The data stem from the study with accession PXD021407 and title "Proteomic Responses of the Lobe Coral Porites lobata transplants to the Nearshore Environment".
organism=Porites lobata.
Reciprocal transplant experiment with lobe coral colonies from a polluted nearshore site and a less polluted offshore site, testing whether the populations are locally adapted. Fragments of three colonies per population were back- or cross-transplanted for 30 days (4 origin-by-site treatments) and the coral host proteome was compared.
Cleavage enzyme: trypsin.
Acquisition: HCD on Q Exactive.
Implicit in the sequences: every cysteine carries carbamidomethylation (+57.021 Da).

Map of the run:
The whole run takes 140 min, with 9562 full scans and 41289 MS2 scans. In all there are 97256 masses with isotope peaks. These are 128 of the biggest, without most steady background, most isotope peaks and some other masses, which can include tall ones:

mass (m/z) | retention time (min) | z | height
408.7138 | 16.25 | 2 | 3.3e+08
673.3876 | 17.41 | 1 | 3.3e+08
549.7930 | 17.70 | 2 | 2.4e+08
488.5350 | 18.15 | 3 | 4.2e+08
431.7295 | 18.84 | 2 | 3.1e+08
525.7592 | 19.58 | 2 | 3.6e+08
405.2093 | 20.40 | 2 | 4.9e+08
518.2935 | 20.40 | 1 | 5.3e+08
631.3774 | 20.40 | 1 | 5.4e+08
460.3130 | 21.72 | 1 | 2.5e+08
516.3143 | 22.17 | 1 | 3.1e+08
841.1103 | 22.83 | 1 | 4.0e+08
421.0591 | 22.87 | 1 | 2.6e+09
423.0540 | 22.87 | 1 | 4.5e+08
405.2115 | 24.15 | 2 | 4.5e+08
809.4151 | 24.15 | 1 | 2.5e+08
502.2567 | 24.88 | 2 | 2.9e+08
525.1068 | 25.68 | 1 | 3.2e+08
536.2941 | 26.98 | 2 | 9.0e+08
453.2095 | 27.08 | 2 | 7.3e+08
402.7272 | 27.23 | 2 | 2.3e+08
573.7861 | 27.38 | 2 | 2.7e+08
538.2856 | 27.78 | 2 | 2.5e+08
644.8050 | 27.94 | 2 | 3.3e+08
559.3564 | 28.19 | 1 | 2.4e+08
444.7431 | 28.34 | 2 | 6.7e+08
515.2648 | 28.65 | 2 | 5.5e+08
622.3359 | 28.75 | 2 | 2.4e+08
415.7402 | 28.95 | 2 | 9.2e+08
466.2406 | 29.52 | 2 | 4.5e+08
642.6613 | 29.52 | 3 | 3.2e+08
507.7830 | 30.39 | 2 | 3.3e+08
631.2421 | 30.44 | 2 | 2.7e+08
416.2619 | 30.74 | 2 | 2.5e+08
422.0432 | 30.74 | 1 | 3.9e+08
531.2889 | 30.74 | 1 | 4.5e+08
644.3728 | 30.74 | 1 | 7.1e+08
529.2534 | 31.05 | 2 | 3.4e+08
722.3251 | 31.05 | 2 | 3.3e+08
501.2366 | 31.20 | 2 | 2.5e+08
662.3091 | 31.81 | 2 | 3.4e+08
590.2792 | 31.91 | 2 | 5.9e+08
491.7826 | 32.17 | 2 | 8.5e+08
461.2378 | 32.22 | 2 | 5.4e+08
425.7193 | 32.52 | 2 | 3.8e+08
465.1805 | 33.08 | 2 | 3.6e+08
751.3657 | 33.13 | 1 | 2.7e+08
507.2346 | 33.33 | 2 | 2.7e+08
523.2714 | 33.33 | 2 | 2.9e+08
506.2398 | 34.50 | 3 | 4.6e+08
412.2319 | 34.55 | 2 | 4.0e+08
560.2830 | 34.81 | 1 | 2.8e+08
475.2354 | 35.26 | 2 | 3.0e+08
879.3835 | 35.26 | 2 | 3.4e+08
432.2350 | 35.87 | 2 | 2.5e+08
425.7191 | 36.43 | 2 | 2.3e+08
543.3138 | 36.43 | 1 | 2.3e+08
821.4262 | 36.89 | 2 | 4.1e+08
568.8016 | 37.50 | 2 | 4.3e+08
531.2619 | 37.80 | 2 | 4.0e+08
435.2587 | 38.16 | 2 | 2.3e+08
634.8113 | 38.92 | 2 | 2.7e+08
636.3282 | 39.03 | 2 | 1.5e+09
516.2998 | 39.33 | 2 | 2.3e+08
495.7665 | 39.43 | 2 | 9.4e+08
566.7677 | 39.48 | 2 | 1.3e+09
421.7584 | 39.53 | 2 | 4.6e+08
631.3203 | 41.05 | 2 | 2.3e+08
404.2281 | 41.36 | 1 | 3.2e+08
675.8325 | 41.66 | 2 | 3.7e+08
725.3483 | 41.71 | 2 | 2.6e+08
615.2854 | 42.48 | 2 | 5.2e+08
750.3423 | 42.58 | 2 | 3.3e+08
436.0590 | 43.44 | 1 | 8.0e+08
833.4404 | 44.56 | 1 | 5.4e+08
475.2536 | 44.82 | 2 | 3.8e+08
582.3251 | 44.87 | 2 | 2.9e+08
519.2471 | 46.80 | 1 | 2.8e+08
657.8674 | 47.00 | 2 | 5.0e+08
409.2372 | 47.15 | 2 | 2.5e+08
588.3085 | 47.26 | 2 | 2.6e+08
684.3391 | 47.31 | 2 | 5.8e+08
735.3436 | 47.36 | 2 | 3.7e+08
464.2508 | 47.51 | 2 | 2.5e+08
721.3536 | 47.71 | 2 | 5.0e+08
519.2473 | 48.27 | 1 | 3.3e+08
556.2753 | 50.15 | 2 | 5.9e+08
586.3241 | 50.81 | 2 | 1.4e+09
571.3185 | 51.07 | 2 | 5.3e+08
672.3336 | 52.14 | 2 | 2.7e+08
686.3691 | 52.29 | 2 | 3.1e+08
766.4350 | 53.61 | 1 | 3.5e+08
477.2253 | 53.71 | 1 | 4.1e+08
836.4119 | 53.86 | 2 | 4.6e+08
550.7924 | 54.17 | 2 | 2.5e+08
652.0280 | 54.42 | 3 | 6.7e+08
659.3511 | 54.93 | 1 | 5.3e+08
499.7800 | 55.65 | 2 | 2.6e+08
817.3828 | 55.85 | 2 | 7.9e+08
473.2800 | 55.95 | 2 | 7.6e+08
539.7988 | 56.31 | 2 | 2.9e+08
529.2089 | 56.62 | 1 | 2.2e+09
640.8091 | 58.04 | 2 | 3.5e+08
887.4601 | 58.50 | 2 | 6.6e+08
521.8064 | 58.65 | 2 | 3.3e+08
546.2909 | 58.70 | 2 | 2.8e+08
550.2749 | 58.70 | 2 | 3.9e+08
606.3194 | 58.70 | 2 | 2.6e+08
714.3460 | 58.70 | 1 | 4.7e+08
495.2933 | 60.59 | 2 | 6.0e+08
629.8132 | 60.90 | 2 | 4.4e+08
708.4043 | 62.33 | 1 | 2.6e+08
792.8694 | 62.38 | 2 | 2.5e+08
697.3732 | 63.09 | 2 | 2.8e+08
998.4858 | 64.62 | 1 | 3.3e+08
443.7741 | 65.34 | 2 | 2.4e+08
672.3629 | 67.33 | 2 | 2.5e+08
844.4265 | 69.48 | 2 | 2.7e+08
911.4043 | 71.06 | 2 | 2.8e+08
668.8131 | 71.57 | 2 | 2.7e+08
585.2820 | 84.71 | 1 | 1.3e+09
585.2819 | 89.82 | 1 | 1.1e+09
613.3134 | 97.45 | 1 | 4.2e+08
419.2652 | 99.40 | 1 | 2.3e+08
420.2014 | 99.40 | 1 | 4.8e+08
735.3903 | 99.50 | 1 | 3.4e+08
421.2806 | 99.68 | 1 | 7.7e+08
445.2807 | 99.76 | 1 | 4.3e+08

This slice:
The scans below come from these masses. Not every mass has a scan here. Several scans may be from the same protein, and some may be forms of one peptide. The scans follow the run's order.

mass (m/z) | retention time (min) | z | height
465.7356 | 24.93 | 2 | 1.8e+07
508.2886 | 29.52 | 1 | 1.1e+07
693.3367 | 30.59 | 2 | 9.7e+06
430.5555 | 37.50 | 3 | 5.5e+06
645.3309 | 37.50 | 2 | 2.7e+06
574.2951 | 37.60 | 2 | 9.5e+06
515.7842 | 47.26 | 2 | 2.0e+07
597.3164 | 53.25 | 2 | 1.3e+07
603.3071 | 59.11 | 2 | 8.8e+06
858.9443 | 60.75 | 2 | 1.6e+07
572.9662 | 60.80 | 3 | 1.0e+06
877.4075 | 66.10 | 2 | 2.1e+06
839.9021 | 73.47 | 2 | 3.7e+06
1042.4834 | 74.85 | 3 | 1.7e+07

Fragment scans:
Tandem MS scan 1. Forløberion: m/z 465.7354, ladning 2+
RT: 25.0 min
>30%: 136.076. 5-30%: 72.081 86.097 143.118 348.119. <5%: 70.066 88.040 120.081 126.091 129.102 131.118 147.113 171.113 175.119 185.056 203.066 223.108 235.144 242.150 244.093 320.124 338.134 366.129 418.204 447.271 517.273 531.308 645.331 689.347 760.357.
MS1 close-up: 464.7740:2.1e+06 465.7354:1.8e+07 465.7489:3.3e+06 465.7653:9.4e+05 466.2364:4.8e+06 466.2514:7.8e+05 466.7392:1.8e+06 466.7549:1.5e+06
Best match: GLDQVNER
Conf.: 99%
Protein: Serine/threonine-protein phosphatase (PLOB_00002009, A0ABN8Q480)
Ions assigned: 175.119 is y1 +R | 418.204 is y3 +NE | 517.273 is y4 +V | 645.331 is y5 +Q | 760.357 is y6 +D | 171.113 is b2 +GL | 143.118 is a2 | 72.081 is V immonium | 86.097 is L/I immonium | 88.040 is D immonium

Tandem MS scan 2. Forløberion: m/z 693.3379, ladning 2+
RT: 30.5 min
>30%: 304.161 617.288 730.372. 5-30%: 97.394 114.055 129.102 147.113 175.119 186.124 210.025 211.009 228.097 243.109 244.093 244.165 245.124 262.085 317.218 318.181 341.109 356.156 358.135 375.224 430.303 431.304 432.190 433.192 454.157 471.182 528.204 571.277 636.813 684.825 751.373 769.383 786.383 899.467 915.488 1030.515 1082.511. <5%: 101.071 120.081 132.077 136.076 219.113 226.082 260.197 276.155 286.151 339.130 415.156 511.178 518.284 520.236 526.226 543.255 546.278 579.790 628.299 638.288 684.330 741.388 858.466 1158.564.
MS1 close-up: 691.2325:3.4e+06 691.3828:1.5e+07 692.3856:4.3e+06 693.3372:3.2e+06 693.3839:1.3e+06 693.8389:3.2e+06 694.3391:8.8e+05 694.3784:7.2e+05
Best match: [Acetyl]-ANQDGKLPTDER
Conf.: 99%
Protein: Serine/threonine-protein phosphatase (PLOB_00002009, A0ABN8Q480)
Ions assigned: 175.119 is y1 +R | 304.161 is y2 +E | 520.236 is y4 +TD | 617.288 is y5 +P | 730.372 is y6 +L | 858.466 is y7 +K | 915.488 is y8 +G | 1030.515 is y9 +D | 1158.564 is y10 +Q | 579.790 is y10(2+) | 636.813 is y11(2+) +N | 114.055 is b1 +[Acetyl]-A | 228.097 is b2 +N | 356.156 is b3 +Q | 471.182 is b4 +D | 528.204 is b5 +G | 769.383 is b7 +KL | 1082.511 is b10 +PTD | 286.151 is y2-H2O | 571.277 is y10-NH3(2+) | 628.299 is y11-NH3(2+) | 339.130 is b3-NH3 | 454.157 is b4-NH3 | 511.178 is b5-NH3 | 638.288 is b6-H2O | 751.373 is b7-H2O | 741.388 is a7 | 684.330 is prec-H2O(2+) | 684.825 is prec-NH3(2+) | 186.124 is internal GK | 243.109 is internal NQ | 244.093 is internal QD | 358.135 is internal NQD | 415.156 is internal NQDG | 101.071 is Q immonium

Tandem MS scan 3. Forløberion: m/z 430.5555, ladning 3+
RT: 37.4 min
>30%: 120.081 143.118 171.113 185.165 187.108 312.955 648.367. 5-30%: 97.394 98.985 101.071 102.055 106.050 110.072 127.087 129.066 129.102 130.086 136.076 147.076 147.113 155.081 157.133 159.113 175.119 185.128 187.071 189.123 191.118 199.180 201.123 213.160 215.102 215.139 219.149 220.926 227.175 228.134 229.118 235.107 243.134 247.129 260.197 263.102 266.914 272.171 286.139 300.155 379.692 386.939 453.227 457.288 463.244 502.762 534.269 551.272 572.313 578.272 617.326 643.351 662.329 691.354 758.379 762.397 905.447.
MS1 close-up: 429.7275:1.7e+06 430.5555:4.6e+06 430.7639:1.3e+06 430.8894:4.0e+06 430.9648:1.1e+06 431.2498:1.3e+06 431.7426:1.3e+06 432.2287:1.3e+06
Best match: VADVFDADGKPR
Conf.: 99%
Protein: Serine/threonine-protein phosphatase (PLOB_00002009, A0ABN8Q480)
Ions assigned: 175.119 is y1 +R | 272.171 is y2 +P | 457.288 is y4 +GK | 572.313 is y5 +D | 643.351 is y6 +A | 758.379 is y7 +D | 379.692 is y7(2+) | 905.447 is y8 +F | 453.227 is y8(2+) | 502.762 is y9(2+) +V | 171.113 is b2 +VA | 286.139 is b3 +D | 551.272 is y10-H2O(2+) | 143.118 is a2 | 120.081 is F immonium

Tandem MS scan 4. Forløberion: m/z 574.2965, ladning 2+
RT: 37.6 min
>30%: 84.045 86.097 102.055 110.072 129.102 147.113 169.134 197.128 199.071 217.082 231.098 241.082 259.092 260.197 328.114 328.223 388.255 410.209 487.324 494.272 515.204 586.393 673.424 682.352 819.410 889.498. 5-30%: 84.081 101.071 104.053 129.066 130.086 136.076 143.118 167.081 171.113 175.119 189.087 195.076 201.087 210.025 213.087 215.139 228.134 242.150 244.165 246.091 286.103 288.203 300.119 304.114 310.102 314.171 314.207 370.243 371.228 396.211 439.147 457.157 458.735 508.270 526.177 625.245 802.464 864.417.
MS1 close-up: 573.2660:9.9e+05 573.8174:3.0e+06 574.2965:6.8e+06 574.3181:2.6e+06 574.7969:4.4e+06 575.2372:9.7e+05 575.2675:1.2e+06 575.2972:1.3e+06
Best match: EESESVVQLK
Conf.: 99%
Protein: Serine/threonine-protein phosphatase (PLOB_00002009, A0ABN8Q480)
Ions assigned: 147.113 is y1 +K | 260.197 is y2 +L | 388.255 is y3 +Q | 487.324 is y4 +V | 586.393 is y5 +V | 673.424 is y6 +S | 802.464 is y7 +E | 889.498 is y8 +S | 259.092 is b2 +EE | 129.102 is y1-H2O | 130.086 is y1-NH3 | 370.243 is y3-H2O | 371.228 is y3-NH3 | 241.082 is b2-H2O | 328.114 is b3-H2O | 457.157 is b4-H2O | 102.055 is a1 | 231.098 is a2 | 189.087 is internal ES-CO | 199.071 is internal ES-H2O | 217.082 is internal ES | 228.134 is internal VQ | 242.150 is internal QL | 286.103 is internal SES-H2O | 304.114 is internal SES | 84.045 is E-H2O immonium | 84.081 is K-NH3 immonium | 86.097 is L/I immonium | 101.071 is Q immonium

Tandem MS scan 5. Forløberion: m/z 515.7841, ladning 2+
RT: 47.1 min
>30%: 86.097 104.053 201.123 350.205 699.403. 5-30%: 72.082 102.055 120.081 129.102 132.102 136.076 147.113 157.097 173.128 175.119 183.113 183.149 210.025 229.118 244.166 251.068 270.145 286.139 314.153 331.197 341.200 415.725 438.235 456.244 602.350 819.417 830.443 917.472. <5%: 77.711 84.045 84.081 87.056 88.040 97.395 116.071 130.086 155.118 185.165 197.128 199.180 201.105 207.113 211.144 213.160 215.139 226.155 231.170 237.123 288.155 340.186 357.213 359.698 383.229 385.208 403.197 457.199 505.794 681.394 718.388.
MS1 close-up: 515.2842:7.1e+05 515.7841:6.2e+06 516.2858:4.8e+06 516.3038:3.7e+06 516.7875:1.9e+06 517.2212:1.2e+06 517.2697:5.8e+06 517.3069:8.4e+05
Best match: LSMPGTLSPK
Conf.: 99%
Protein: Alpha-glucosidase (PLOB_00004535, A0ABN8N9R5)
Ions assigned: 147.113 is y1 +K | 244.166 is y2 +P | 331.197 is y3 +S | 602.350 is y6 +GTL | 699.403 is y7 +P | 350.205 is y7(2+) | 830.443 is y8 +M | 415.725 is y8(2+) | 917.472 is y9 +S | 201.123 is b2 +LS | 129.102 is y1-H2O | 130.086 is y1-NH3 | 226.155 is y2-H2O | 681.394 is y7-H2O | 341.200 is y7-H2O(2+) | 183.113 is b2-H2O | 314.153 is b3-H2O | 173.128 is a2 | 197.128 is internal TL-H2O | 215.139 is internal TL | 456.244 is internal PGTLS | 84.081 is K-NH3 immonium | 86.097 is L/I immonium | 104.053 is M immonium

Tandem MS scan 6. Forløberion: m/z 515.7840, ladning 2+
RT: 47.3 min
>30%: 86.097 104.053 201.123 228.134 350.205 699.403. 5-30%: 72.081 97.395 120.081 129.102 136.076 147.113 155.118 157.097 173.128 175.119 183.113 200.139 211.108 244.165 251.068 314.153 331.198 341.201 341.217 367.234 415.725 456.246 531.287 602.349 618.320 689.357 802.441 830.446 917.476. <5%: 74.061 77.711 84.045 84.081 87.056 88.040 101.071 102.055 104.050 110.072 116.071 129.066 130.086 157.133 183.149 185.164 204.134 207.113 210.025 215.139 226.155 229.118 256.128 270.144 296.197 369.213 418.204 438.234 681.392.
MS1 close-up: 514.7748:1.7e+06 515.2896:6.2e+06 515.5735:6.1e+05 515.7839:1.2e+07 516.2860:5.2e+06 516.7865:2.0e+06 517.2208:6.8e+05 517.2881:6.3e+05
Same precursor as scan 5 and at about the same time. The peaks in common include that scan's y2, y3, y6, y7, y7(2+), y8, y8(2+) and y9.
Best match: LSMPGTLSPK
Conf.: 99%
Protein: Alpha-glucosidase (PLOB_00004535, A0ABN8N9R5)
Ions assigned: 147.113 is y1 +K | 244.165 is y2 +P | 331.198 is y3 +S | 602.349 is y6 +GTL | 699.403 is y7 +P | 350.205 is y7(2+) | 830.446 is y8 +M | 415.725 is y8(2+) | 917.476 is y9 +S | 201.123 is b2 +LS | 129.102 is y1-H2O | 130.086 is y1-NH3 | 226.155 is y2-H2O | 681.392 is y7-H2O | 341.201 is y7-H2O(2+) | 183.113 is b2-H2O | 314.153 is b3-H2O | 173.128 is a2 | 215.139 is internal TL | 256.128 is internal PGT | 369.213 is internal PGTL | 456.246 is internal PGTLS | 74.061 is T immonium | 84.081 is K-NH3 immonium | 86.097 is L/I immonium | 104.053 is M immonium

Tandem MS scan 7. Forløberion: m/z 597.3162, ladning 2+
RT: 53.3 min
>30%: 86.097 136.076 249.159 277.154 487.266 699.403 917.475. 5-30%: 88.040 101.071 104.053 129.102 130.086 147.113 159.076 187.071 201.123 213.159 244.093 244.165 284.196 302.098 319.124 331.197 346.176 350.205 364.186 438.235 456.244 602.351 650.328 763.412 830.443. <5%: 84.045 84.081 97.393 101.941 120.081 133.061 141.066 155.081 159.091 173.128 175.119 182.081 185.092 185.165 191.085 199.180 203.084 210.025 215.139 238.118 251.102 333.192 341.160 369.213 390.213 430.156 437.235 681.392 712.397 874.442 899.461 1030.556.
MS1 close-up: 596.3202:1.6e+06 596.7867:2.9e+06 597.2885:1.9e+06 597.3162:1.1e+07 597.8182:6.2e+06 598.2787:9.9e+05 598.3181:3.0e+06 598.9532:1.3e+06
Compared with scan 5, the neutral mass is about 163.06 Da heavier. Recurring here: scan 5's y1, y2, y3, y6, y7, y7(2+), y8 and y9. Moved by the same mass: scan 5's b2 to 364.186 (b3 here).
Best match: YLSMPGTLSPK
Conf.: 99%
Protein: Alpha-glucosidase (PLOB_00004535, A0ABN8N9R5)
Ions assigned: 147.113 is y1 +K | 244.165 is y2 +P | 331.197 is y3 +S | 602.351 is y6 +GTL | 699.403 is y7 +P | 350.205 is y7(2+) | 830.443 is y8 +M | 917.475 is y9 +S | 1030.556 is y10 +L | 277.154 is b2 +YL | 364.186 is b3 +S | 129.102 is y1-H2O | 130.086 is y1-NH3 | 681.392 is y7-H2O | 899.461 is y9-H2O | 346.176 is b3-H2O | 249.159 is a2 | 141.066 is internal GT-H2O | 155.081 is internal PG | 159.076 is internal GT | 173.128 is internal LS-CO | 185.092 is internal SP | 201.123 is internal LS | 215.139 is internal TL | 369.213 is internal PGTL | 456.244 is internal PGTLS | 84.081 is K-NH3 immonium | 86.097 is L/I immonium | 104.053 is M immonium | 136.076 is Y immonium

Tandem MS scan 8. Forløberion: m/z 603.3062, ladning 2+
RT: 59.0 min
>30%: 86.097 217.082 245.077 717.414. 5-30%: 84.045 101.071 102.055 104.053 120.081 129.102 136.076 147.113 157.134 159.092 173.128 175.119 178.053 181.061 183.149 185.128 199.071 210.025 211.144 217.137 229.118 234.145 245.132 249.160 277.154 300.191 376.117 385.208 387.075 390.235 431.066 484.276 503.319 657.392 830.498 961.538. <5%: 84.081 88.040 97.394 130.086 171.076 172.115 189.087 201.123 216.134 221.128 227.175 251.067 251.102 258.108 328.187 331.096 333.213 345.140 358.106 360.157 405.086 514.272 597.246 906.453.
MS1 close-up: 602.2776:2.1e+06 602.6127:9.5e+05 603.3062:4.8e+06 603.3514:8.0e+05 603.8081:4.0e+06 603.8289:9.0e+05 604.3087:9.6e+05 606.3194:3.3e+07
Best match: DEMIDVIGVSK
Conf.: 99%
Protein: 60S ribosomal protein L3-like (PLOB_00035902, A0ABN8P3H8)
Ions assigned: 147.113 is y1 +K | 234.145 is y2 +S | 333.213 is y3 +V | 390.235 is y4 +G | 503.319 is y5 +I | 717.414 is y7 +DV | 830.498 is y8 +I | 961.538 is y9 +M | 245.077 is b2 +DE | 376.117 is b3 +M | 129.102 is y1-H2O | 130.086 is y1-NH3 | 216.134 is y2-H2O | 358.106 is b3-H2O | 88.040 is a1 | 217.082 is a2 | 201.123 is internal ID-CO | 217.137 is internal MI-CO | 229.118 is internal ID | 245.132 is internal MI | 328.187 is internal IDV | 360.157 is internal MID | 385.208 is internal DVIG | 84.045 is E-H2O immonium | 84.081 is K-NH3 immonium | 86.097 is L/I immonium | 102.055 is E immonium | 104.053 is M immonium

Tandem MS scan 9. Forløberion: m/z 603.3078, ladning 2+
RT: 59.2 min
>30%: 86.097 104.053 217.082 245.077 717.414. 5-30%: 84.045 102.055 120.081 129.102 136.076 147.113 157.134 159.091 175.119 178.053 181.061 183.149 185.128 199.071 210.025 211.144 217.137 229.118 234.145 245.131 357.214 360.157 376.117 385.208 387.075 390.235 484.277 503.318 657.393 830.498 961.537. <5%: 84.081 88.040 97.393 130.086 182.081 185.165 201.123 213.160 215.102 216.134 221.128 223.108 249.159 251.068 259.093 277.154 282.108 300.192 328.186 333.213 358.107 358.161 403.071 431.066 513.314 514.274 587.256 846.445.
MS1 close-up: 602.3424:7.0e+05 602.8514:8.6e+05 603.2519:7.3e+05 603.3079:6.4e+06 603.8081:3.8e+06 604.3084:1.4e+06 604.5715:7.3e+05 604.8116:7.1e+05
Same precursor as scan 8 and at about the same time. Recurring here: scan 8's y1, y2, y3, y4, y5, y7, y8 and y9.
Best match: DEMIDVIGVSK
Conf.: 99%
Protein: 60S ribosomal protein L3-like (PLOB_00035902, A0ABN8P3H8)
Ions assigned: 147.113 is y1 +K | 234.145 is y2 +S | 333.213 is y3 +V | 390.235 is y4 +G | 503.318 is y5 +I | 717.414 is y7 +DV | 830.498 is y8 +I | 961.537 is y9 +M | 245.077 is b2 +DE | 376.117 is b3 +M | 129.102 is y1-H2O | 130.086 is y1-NH3 | 216.134 is y2-H2O | 358.107 is b3-H2O | 88.040 is a1 | 217.082 is a2 | 185.165 is internal VI-CO | 201.123 is internal ID-CO | 213.160 is internal VI | 215.102 is internal DV | 217.137 is internal MI-CO | 229.118 is internal ID | 245.131 is internal MI | 328.186 is internal IDV | 357.214 is internal IGVS | 360.157 is internal MID | 385.208 is internal DVIG | 84.045 is E-H2O immonium | 84.081 is K-NH3 immonium | 86.097 is L/I immonium | 102.055 is E immonium | 104.053 is M immonium

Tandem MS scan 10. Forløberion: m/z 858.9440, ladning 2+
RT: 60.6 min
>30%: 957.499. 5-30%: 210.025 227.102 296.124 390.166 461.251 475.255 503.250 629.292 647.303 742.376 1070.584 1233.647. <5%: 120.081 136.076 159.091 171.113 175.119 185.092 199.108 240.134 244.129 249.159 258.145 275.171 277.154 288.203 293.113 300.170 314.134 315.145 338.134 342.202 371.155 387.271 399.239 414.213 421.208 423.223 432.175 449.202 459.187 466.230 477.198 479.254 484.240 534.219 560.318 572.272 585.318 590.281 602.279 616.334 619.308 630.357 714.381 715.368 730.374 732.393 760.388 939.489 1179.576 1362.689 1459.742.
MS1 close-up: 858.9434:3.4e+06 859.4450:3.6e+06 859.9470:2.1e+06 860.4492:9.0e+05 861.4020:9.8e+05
Best match: LGSPEYIPTEQDVLR
Conf.: 99%
Protein: Guanine nucleotide-binding protein G(I) subunit alpha (PLOB_00031235, A0ABN8MU20)
Ions assigned: 175.119 is y1 +R | 288.203 is y2 +L | 387.271 is y3 +V | 630.357 is y5 +QD | 957.499 is y8 +PTE | 479.254 is y8(2+) | 1070.584 is y9 +I | 1233.647 is y10 +Y | 1362.689 is y11 +E | 1459.742 is y12 +P | 730.374 is y12(2+) | 171.113 is b2 +LG | 258.145 is b3 +S | 484.240 is b5 +PE | 647.303 is b6 +Y | 760.388 is b7 +I | 939.489 is y8-H2O | 240.134 is b3-H2O | 466.230 is b5-H2O | 629.292 is b6-H2O | 742.376 is b7-H2O | 619.308 is a6 | 732.393 is a7 | 185.092 is internal SP | 199.108 is internal PT | 227.102 is internal PE | 249.159 is internal YI-CO | 277.154 is internal YI | 293.113 is internal EY | 296.124 is internal SPE-H2O | 314.134 is internal SPE | 371.155 is internal GSPE | 390.166 is internal PEY | 475.255 is internal YIPT | 477.198 is internal SPEY | 503.250 is internal PEYI | 136.076 is Y immonium

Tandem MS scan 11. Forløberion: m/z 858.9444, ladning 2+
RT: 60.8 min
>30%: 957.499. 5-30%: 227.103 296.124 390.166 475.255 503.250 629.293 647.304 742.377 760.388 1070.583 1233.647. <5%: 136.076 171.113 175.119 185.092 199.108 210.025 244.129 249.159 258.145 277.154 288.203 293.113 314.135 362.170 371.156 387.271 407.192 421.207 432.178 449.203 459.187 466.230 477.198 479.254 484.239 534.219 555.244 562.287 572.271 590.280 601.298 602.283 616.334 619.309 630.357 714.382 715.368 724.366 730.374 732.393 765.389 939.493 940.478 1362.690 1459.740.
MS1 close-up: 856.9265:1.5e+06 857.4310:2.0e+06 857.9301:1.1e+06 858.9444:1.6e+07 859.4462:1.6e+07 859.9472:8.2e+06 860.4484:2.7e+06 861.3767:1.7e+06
Same precursor as scan 10 and at about the same time. Recurring here: scan 10's y5, y8, y8(2+), y9, y10, y11, y12 and y12(2+).
Best match: LGSPEYIPTEQDVLR
Conf.: 99%
Protein: Guanine nucleotide-binding protein G(I) subunit alpha (PLOB_00031235, A0ABN8MU20)
Ions assigned: 175.119 is y1 +R | 288.203 is y2 +L | 387.271 is y3 +V | 630.357 is y5 +QD | 957.499 is y8 +PTE | 479.254 is y8(2+) | 1070.583 is y9 +I | 1233.647 is y10 +Y | 1362.690 is y11 +E | 1459.740 is y12 +P | 730.374 is y12(2+) | 171.113 is b2 +LG | 258.145 is b3 +S | 484.239 is b5 +PE | 647.304 is b6 +Y | 760.388 is b7 +I | 939.493 is y8-H2O | 466.230 is b5-H2O | 629.293 is b6-H2O | 742.377 is b7-H2O | 940.478 is b9-H2O | 619.309 is a6 | 732.393 is a7 | 185.092 is internal SP | 199.108 is internal PT | 227.103 is internal PE | 249.159 is internal YI-CO | 277.154 is internal YI | 293.113 is internal EY | 296.124 is internal SPE-H2O | 314.135 is internal SPE | 371.156 is internal GSPE | 390.166 is internal PEY | 475.255 is internal YIPT | 477.198 is internal SPEY | 503.250 is internal PEYI | 136.076 is Y immonium

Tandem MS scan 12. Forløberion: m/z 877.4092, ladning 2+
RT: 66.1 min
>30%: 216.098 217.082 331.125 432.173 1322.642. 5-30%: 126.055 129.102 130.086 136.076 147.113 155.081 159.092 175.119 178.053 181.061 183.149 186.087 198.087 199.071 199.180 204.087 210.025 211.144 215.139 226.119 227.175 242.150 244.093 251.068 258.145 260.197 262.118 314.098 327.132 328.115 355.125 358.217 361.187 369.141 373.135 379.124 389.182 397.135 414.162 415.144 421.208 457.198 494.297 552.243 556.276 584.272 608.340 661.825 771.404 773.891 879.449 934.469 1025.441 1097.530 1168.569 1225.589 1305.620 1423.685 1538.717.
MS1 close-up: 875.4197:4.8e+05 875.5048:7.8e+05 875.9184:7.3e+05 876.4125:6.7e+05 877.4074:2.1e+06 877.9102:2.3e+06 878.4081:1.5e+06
Best match: SQDTPGAYYYNSFLK
Conf.: 99%
Protein: Alpha-glucosidase (PLOB_00004535, A0ABN8N9R5)
Ions assigned: 147.113 is y1 +K | 260.197 is y2 +L | 494.297 is y4 +SF | 608.340 is y5 +N | 771.404 is y6 +Y | 934.469 is y7 +Y | 1097.530 is y8 +Y | 1168.569 is y9 +A | 1225.589 is y10 +G | 1322.642 is y11 +P | 661.825 is y11(2+) | 1423.685 is y12 +T | 1538.717 is y13 +D | 216.098 is b2 +SQ | 331.125 is b3 +D | 432.173 is b4 +T | 129.102 is y1-H2O | 130.086 is y1-NH3 | 1305.620 is y11-NH3 | 198.087 is b2-H2O | 199.071 is b2-NH3 | 314.098 is b3-NH3 | 414.162 is b4-H2O | 415.144 is b4-NH3 | 155.081 is internal PG | 217.082 is internal DT | 226.119 is internal PGA | 244.093 is internal QD | 327.132 is internal YY | 389.182 is internal PGAY | 552.243 is internal PGAYY | 136.076 is Y immonium

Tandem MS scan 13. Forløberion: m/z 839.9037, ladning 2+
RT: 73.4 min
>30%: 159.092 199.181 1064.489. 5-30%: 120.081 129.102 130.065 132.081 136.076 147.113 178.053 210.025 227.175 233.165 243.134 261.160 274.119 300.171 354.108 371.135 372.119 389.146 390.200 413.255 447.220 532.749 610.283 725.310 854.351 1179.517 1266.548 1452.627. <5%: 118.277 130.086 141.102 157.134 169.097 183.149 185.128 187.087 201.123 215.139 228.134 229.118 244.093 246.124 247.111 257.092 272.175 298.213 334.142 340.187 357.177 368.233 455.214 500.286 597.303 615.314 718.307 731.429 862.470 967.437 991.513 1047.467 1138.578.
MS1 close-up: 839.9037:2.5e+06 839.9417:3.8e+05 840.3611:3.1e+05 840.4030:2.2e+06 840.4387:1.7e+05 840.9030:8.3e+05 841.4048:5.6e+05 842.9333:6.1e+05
Best match: LLWSDPLEDYGNEK
Conf.: 99%
Protein: Serine/threonine-protein phosphatase (PLOB_00002009, A0ABN8Q480)
Ions assigned: 147.113 is y1 +K | 390.200 is y3 +NE | 447.220 is y4 +G | 610.283 is y5 +Y | 725.310 is y6 +D | 854.351 is y7 +E | 967.437 is y8 +L | 1064.489 is y9 +P | 532.749 is y9(2+) | 1179.517 is y10 +D | 1266.548 is y11 +S | 1452.627 is y12 +W | 227.175 is b2 +LL | 413.255 is b3 +W | 500.286 is b4 +S | 615.314 is b5 +D | 129.102 is y1-H2O | 130.086 is y1-NH3 | 1047.467 is y9-NH3 | 718.307 is y12-NH3(2+) | 597.303 is b5-H2O | 199.181 is a2 | 215.139 is internal LE-CO | 243.134 is internal LE | 244.093 is internal NE | 246.124 is internal WS-CO | 272.175 is internal LW-CO | 274.119 is internal WS | 300.171 is internal LW | 340.187 is internal PLE | 371.135 is internal WSD-H2O | 389.146 is internal WSD | 455.214 is internal DPLE | 136.076 is Y immonium | 159.092 is W immonium

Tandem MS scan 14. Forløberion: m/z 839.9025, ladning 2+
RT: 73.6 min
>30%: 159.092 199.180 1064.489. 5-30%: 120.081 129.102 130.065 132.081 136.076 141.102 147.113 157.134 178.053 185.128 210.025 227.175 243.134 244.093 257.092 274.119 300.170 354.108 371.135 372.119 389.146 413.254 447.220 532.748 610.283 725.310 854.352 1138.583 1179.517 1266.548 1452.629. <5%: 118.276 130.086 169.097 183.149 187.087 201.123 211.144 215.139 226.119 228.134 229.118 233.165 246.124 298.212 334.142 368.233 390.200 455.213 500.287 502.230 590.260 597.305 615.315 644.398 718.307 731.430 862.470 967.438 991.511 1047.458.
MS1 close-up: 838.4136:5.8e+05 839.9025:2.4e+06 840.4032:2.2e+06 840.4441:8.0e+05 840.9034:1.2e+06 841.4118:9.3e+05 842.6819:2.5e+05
Same precursor as scan 13 and at about the same time. Recurring here: scan 13's y6, y7, y8, y9, y9(2+), y10, y11 and y12.
Best match: LLWSDPLEDYGNEK
Conf.: 99%
Protein: Serine/threonine-protein phosphatase (PLOB_00002009, A0ABN8Q480)
Ions assigned: 147.113 is y1 +K | 390.200 is y3 +NE | 447.220 is y4 +G | 610.283 is y5 +Y | 725.310 is y6 +D | 854.352 is y7 +E | 967.438 is y8 +L | 1064.489 is y9 +P | 532.748 is y9(2+) | 1179.517 is y10 +D | 590.260 is y10(2+) | 1266.548 is y11 +S | 1452.629 is y12 +W | 227.175 is b2 +LL | 413.254 is b3 +W | 500.287 is b4 +S | 615.315 is b5 +D | 129.102 is y1-H2O | 130.086 is y1-NH3 | 1047.458 is y9-NH3 | 718.307 is y12-NH3(2+) | 597.305 is b5-H2O | 199.180 is a2 | 183.149 is internal PL-CO | 211.144 is internal PL | 215.139 is internal LE-CO | 243.134 is internal LE | 244.093 is internal NE | 246.124 is internal WS-CO | 274.119 is internal WS | 300.170 is internal LW | 371.135 is internal WSD-H2O | 389.146 is internal WSD | 455.213 is internal DPLE | 502.230 is internal LWSD | 136.076 is Y immonium | 159.092 is W immonium

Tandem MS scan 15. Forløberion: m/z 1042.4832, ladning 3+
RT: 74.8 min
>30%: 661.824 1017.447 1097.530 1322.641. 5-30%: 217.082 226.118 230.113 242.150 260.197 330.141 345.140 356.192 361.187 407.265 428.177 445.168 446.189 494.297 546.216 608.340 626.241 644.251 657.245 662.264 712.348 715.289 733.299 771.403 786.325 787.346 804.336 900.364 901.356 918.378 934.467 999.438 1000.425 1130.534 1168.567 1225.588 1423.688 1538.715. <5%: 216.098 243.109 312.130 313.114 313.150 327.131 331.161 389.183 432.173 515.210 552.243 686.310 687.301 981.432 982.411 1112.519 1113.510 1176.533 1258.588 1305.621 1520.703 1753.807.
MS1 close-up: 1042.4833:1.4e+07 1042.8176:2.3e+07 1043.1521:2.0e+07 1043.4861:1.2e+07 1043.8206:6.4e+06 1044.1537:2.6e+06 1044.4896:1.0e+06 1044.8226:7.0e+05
Compared with scan 12, the neutral mass is about 1371.62 Da heavier. Recurring here: scan 12's y7, y8, y9, y10, y11, y11(2+), y12 and y13.
Best match: TGATDSEAANVLQNSQDTPGAYYYNSFLK
Conf.: 99%
Protein: Alpha-glucosidase (PLOB_00004535, A0ABN8N9R5)
Ions assigned: 260.197 is y2 +LK | 407.265 is y3 +F | 494.297 is y4 +S | 608.340 is y5 +N | 771.403 is y6 +Y | 934.467 is y7 +Y | 1097.530 is y8 +Y | 1168.567 is y9 +A | 1225.588 is y10 +G | 1322.641 is y11 +P | 661.824 is y11(2+) | 1423.688 is y12 +T | 712.348 is y12(2+) | 1538.715 is y13 +D | 1753.807 is y15 +SQ | 230.113 is b3 +TGA | 331.161 is b4 +T | 446.189 is b5 +D | 662.264 is b7 +SE | 733.299 is b8 +A | 804.336 is b9 +A | 918.378 is b10 +N | 1017.447 is b11 +V | 1130.534 is b12 +L | 1258.588 is b13 +Q | 1305.621 is y11-NH3 | 1520.703 is y13-H2O | 313.150 is b4-H2O | 428.177 is b5-H2O | 515.210 is b6-H2O | 644.251 is b7-H2O | 715.289 is b8-H2O | 786.325 is b9-H2O | 900.364 is b10-H2O | 901.356 is b10-NH3 | 999.438 is b11-H2O | 1000.425 is b11-NH3 | 1112.519 is b12-H2O | 1113.510 is b12-NH3 | 216.098 is internal SQ | 217.082 is internal TD | 226.118 is internal PGA | 242.150 is internal LQ | 243.109 is internal QN | 312.130 is internal QNS-H2O | 327.131 is internal QDT-H2O | 330.141 is internal QNS | 345.140 is internal QDT | 356.192 is internal LQN | 389.183 is internal PGAY | 432.173 is internal SQDT | 445.168 is internal NSQD | 552.243 is internal PGAYY

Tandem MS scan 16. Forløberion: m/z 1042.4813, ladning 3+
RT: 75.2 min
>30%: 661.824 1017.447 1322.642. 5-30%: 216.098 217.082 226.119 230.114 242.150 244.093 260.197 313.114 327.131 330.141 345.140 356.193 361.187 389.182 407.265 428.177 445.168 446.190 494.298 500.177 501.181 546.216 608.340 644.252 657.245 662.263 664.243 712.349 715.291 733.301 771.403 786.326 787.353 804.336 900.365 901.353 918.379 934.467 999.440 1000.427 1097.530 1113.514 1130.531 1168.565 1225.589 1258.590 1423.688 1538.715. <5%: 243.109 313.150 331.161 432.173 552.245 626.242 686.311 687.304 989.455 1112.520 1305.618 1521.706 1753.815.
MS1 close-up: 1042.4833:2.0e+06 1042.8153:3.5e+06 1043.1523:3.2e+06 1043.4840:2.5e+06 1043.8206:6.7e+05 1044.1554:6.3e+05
Same precursor as scan 15 and at about the same time. Shared peaks include scan 15's y9, y10, y11, y11(2+), y12, y12(2+), y13 and y15.
Best match: TGATDSEAANVLQNSQDTPGAYYYNSFLK
Conf.: 99%
Protein: Alpha-glucosidase (PLOB_00004535, A0ABN8N9R5)
Ions assigned: 260.197 is y2 +LK | 407.265 is y3 +F | 494.298 is y4 +S | 608.340 is y5 +N | 771.403 is y6 +Y | 934.467 is y7 +Y | 1097.530 is y8 +Y | 1168.565 is y9 +A | 1225.589 is y10 +G | 1322.642 is y11 +P | 661.824 is y11(2+) | 1423.688 is y12 +T | 712.349 is y12(2+) | 1538.715 is y13 +D | 1753.815 is y15 +SQ | 230.114 is b3 +TGA | 331.161 is b4 +T | 446.190 is b5 +D | 662.263 is b7 +SE | 733.301 is b8 +A | 804.336 is b9 +A | 918.379 is b10 +N | 1017.447 is b11 +V | 1130.531 is b12 +L | 1258.590 is b13 +Q | 1305.618 is y11-NH3 | 989.455 is y17-H2O(2+) | 313.150 is b4-H2O | 428.177 is b5-H2O | 644.252 is b7-H2O | 715.291 is b8-H2O | 786.326 is b9-H2O | 900.365 is b10-H2O | 901.353 is b10-NH3 | 999.440 is b11-H2O | 1000.427 is b11-NH3 | 1112.520 is b12-H2O | 1113.514 is b12-NH3 | 216.098 is internal SQ | 217.082 is internal TD | 226.119 is internal PGA | 242.150 is internal LQ | 243.109 is internal QN | 244.093 is internal QD | 327.131 is internal YY | 330.141 is internal QNS | 345.140 is internal QDT | 356.193 is internal LQN | 389.182 is internal PGAY | 432.173 is internal SQDT | 445.168 is internal NSQD | 552.245 is internal PGAYY

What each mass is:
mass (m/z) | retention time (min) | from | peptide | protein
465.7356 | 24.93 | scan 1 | GLDQVNER | Serine/threonine-protein phosphatase (A0ABN8Q480)
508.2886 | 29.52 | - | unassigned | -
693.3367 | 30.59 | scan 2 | [Acetyl]-ANQDGKLPTDER | Serine/threonine-protein phosphatase (A0ABN8Q480)
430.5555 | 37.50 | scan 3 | VADVFDADGKPR | Serine/threonine-protein phosphatase (A0ABN8Q480)
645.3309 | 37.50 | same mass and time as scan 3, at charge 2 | VADVFDADGKPR | Serine/threonine-protein phosphatase (A0ABN8Q480)
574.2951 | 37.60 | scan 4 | EESESVVQLK | Serine/threonine-protein phosphatase (A0ABN8Q480)
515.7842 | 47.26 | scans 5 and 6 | LSMPGTLSPK | Alpha-glucosidase (A0ABN8N9R5)
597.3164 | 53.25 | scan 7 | YLSMPGTLSPK | Alpha-glucosidase (A0ABN8N9R5)
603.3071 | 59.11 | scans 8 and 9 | DEMIDVIGVSK | 60S ribosomal protein L3-like (A0ABN8P3H8)
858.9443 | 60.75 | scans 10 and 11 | LGSPEYIPTEQDVLR | Guanine nucleotide-binding protein G(I) subunit alpha (A0ABN8MU20)
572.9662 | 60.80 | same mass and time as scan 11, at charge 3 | LGSPEYIPTEQDVLR | Guanine nucleotide-binding protein G(I) subunit alpha (A0ABN8MU20)
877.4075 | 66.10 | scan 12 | SQDTPGAYYYNSFLK | Alpha-glucosidase (A0ABN8N9R5)
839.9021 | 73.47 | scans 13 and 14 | LLWSDPLEDYGNEK | Serine/threonine-protein phosphatase (A0ABN8Q480)
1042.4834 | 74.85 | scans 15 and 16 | TGATDSEAANVLQNSQDTPGAYYYNSFLK | Alpha-glucosidase (A0ABN8N9R5)

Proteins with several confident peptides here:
- Scans 1, 2, 3, 4, 13 and 14: 5 peptides of Serine/threonine-protein phosphatase (PLOB_00002009, A0ABN8Q480). These scans cover residues 2-13, 28-39, 227-240, 411-420 and 463-470 of its 484 residues.
- Scans 5, 6, 7, 12, 15 and 16: 4 peptides of Alpha-glucosidase (PLOB_00004535, A0ABN8N9R5). These scans cover residues 883-893 and 906-934 of its 953 residues.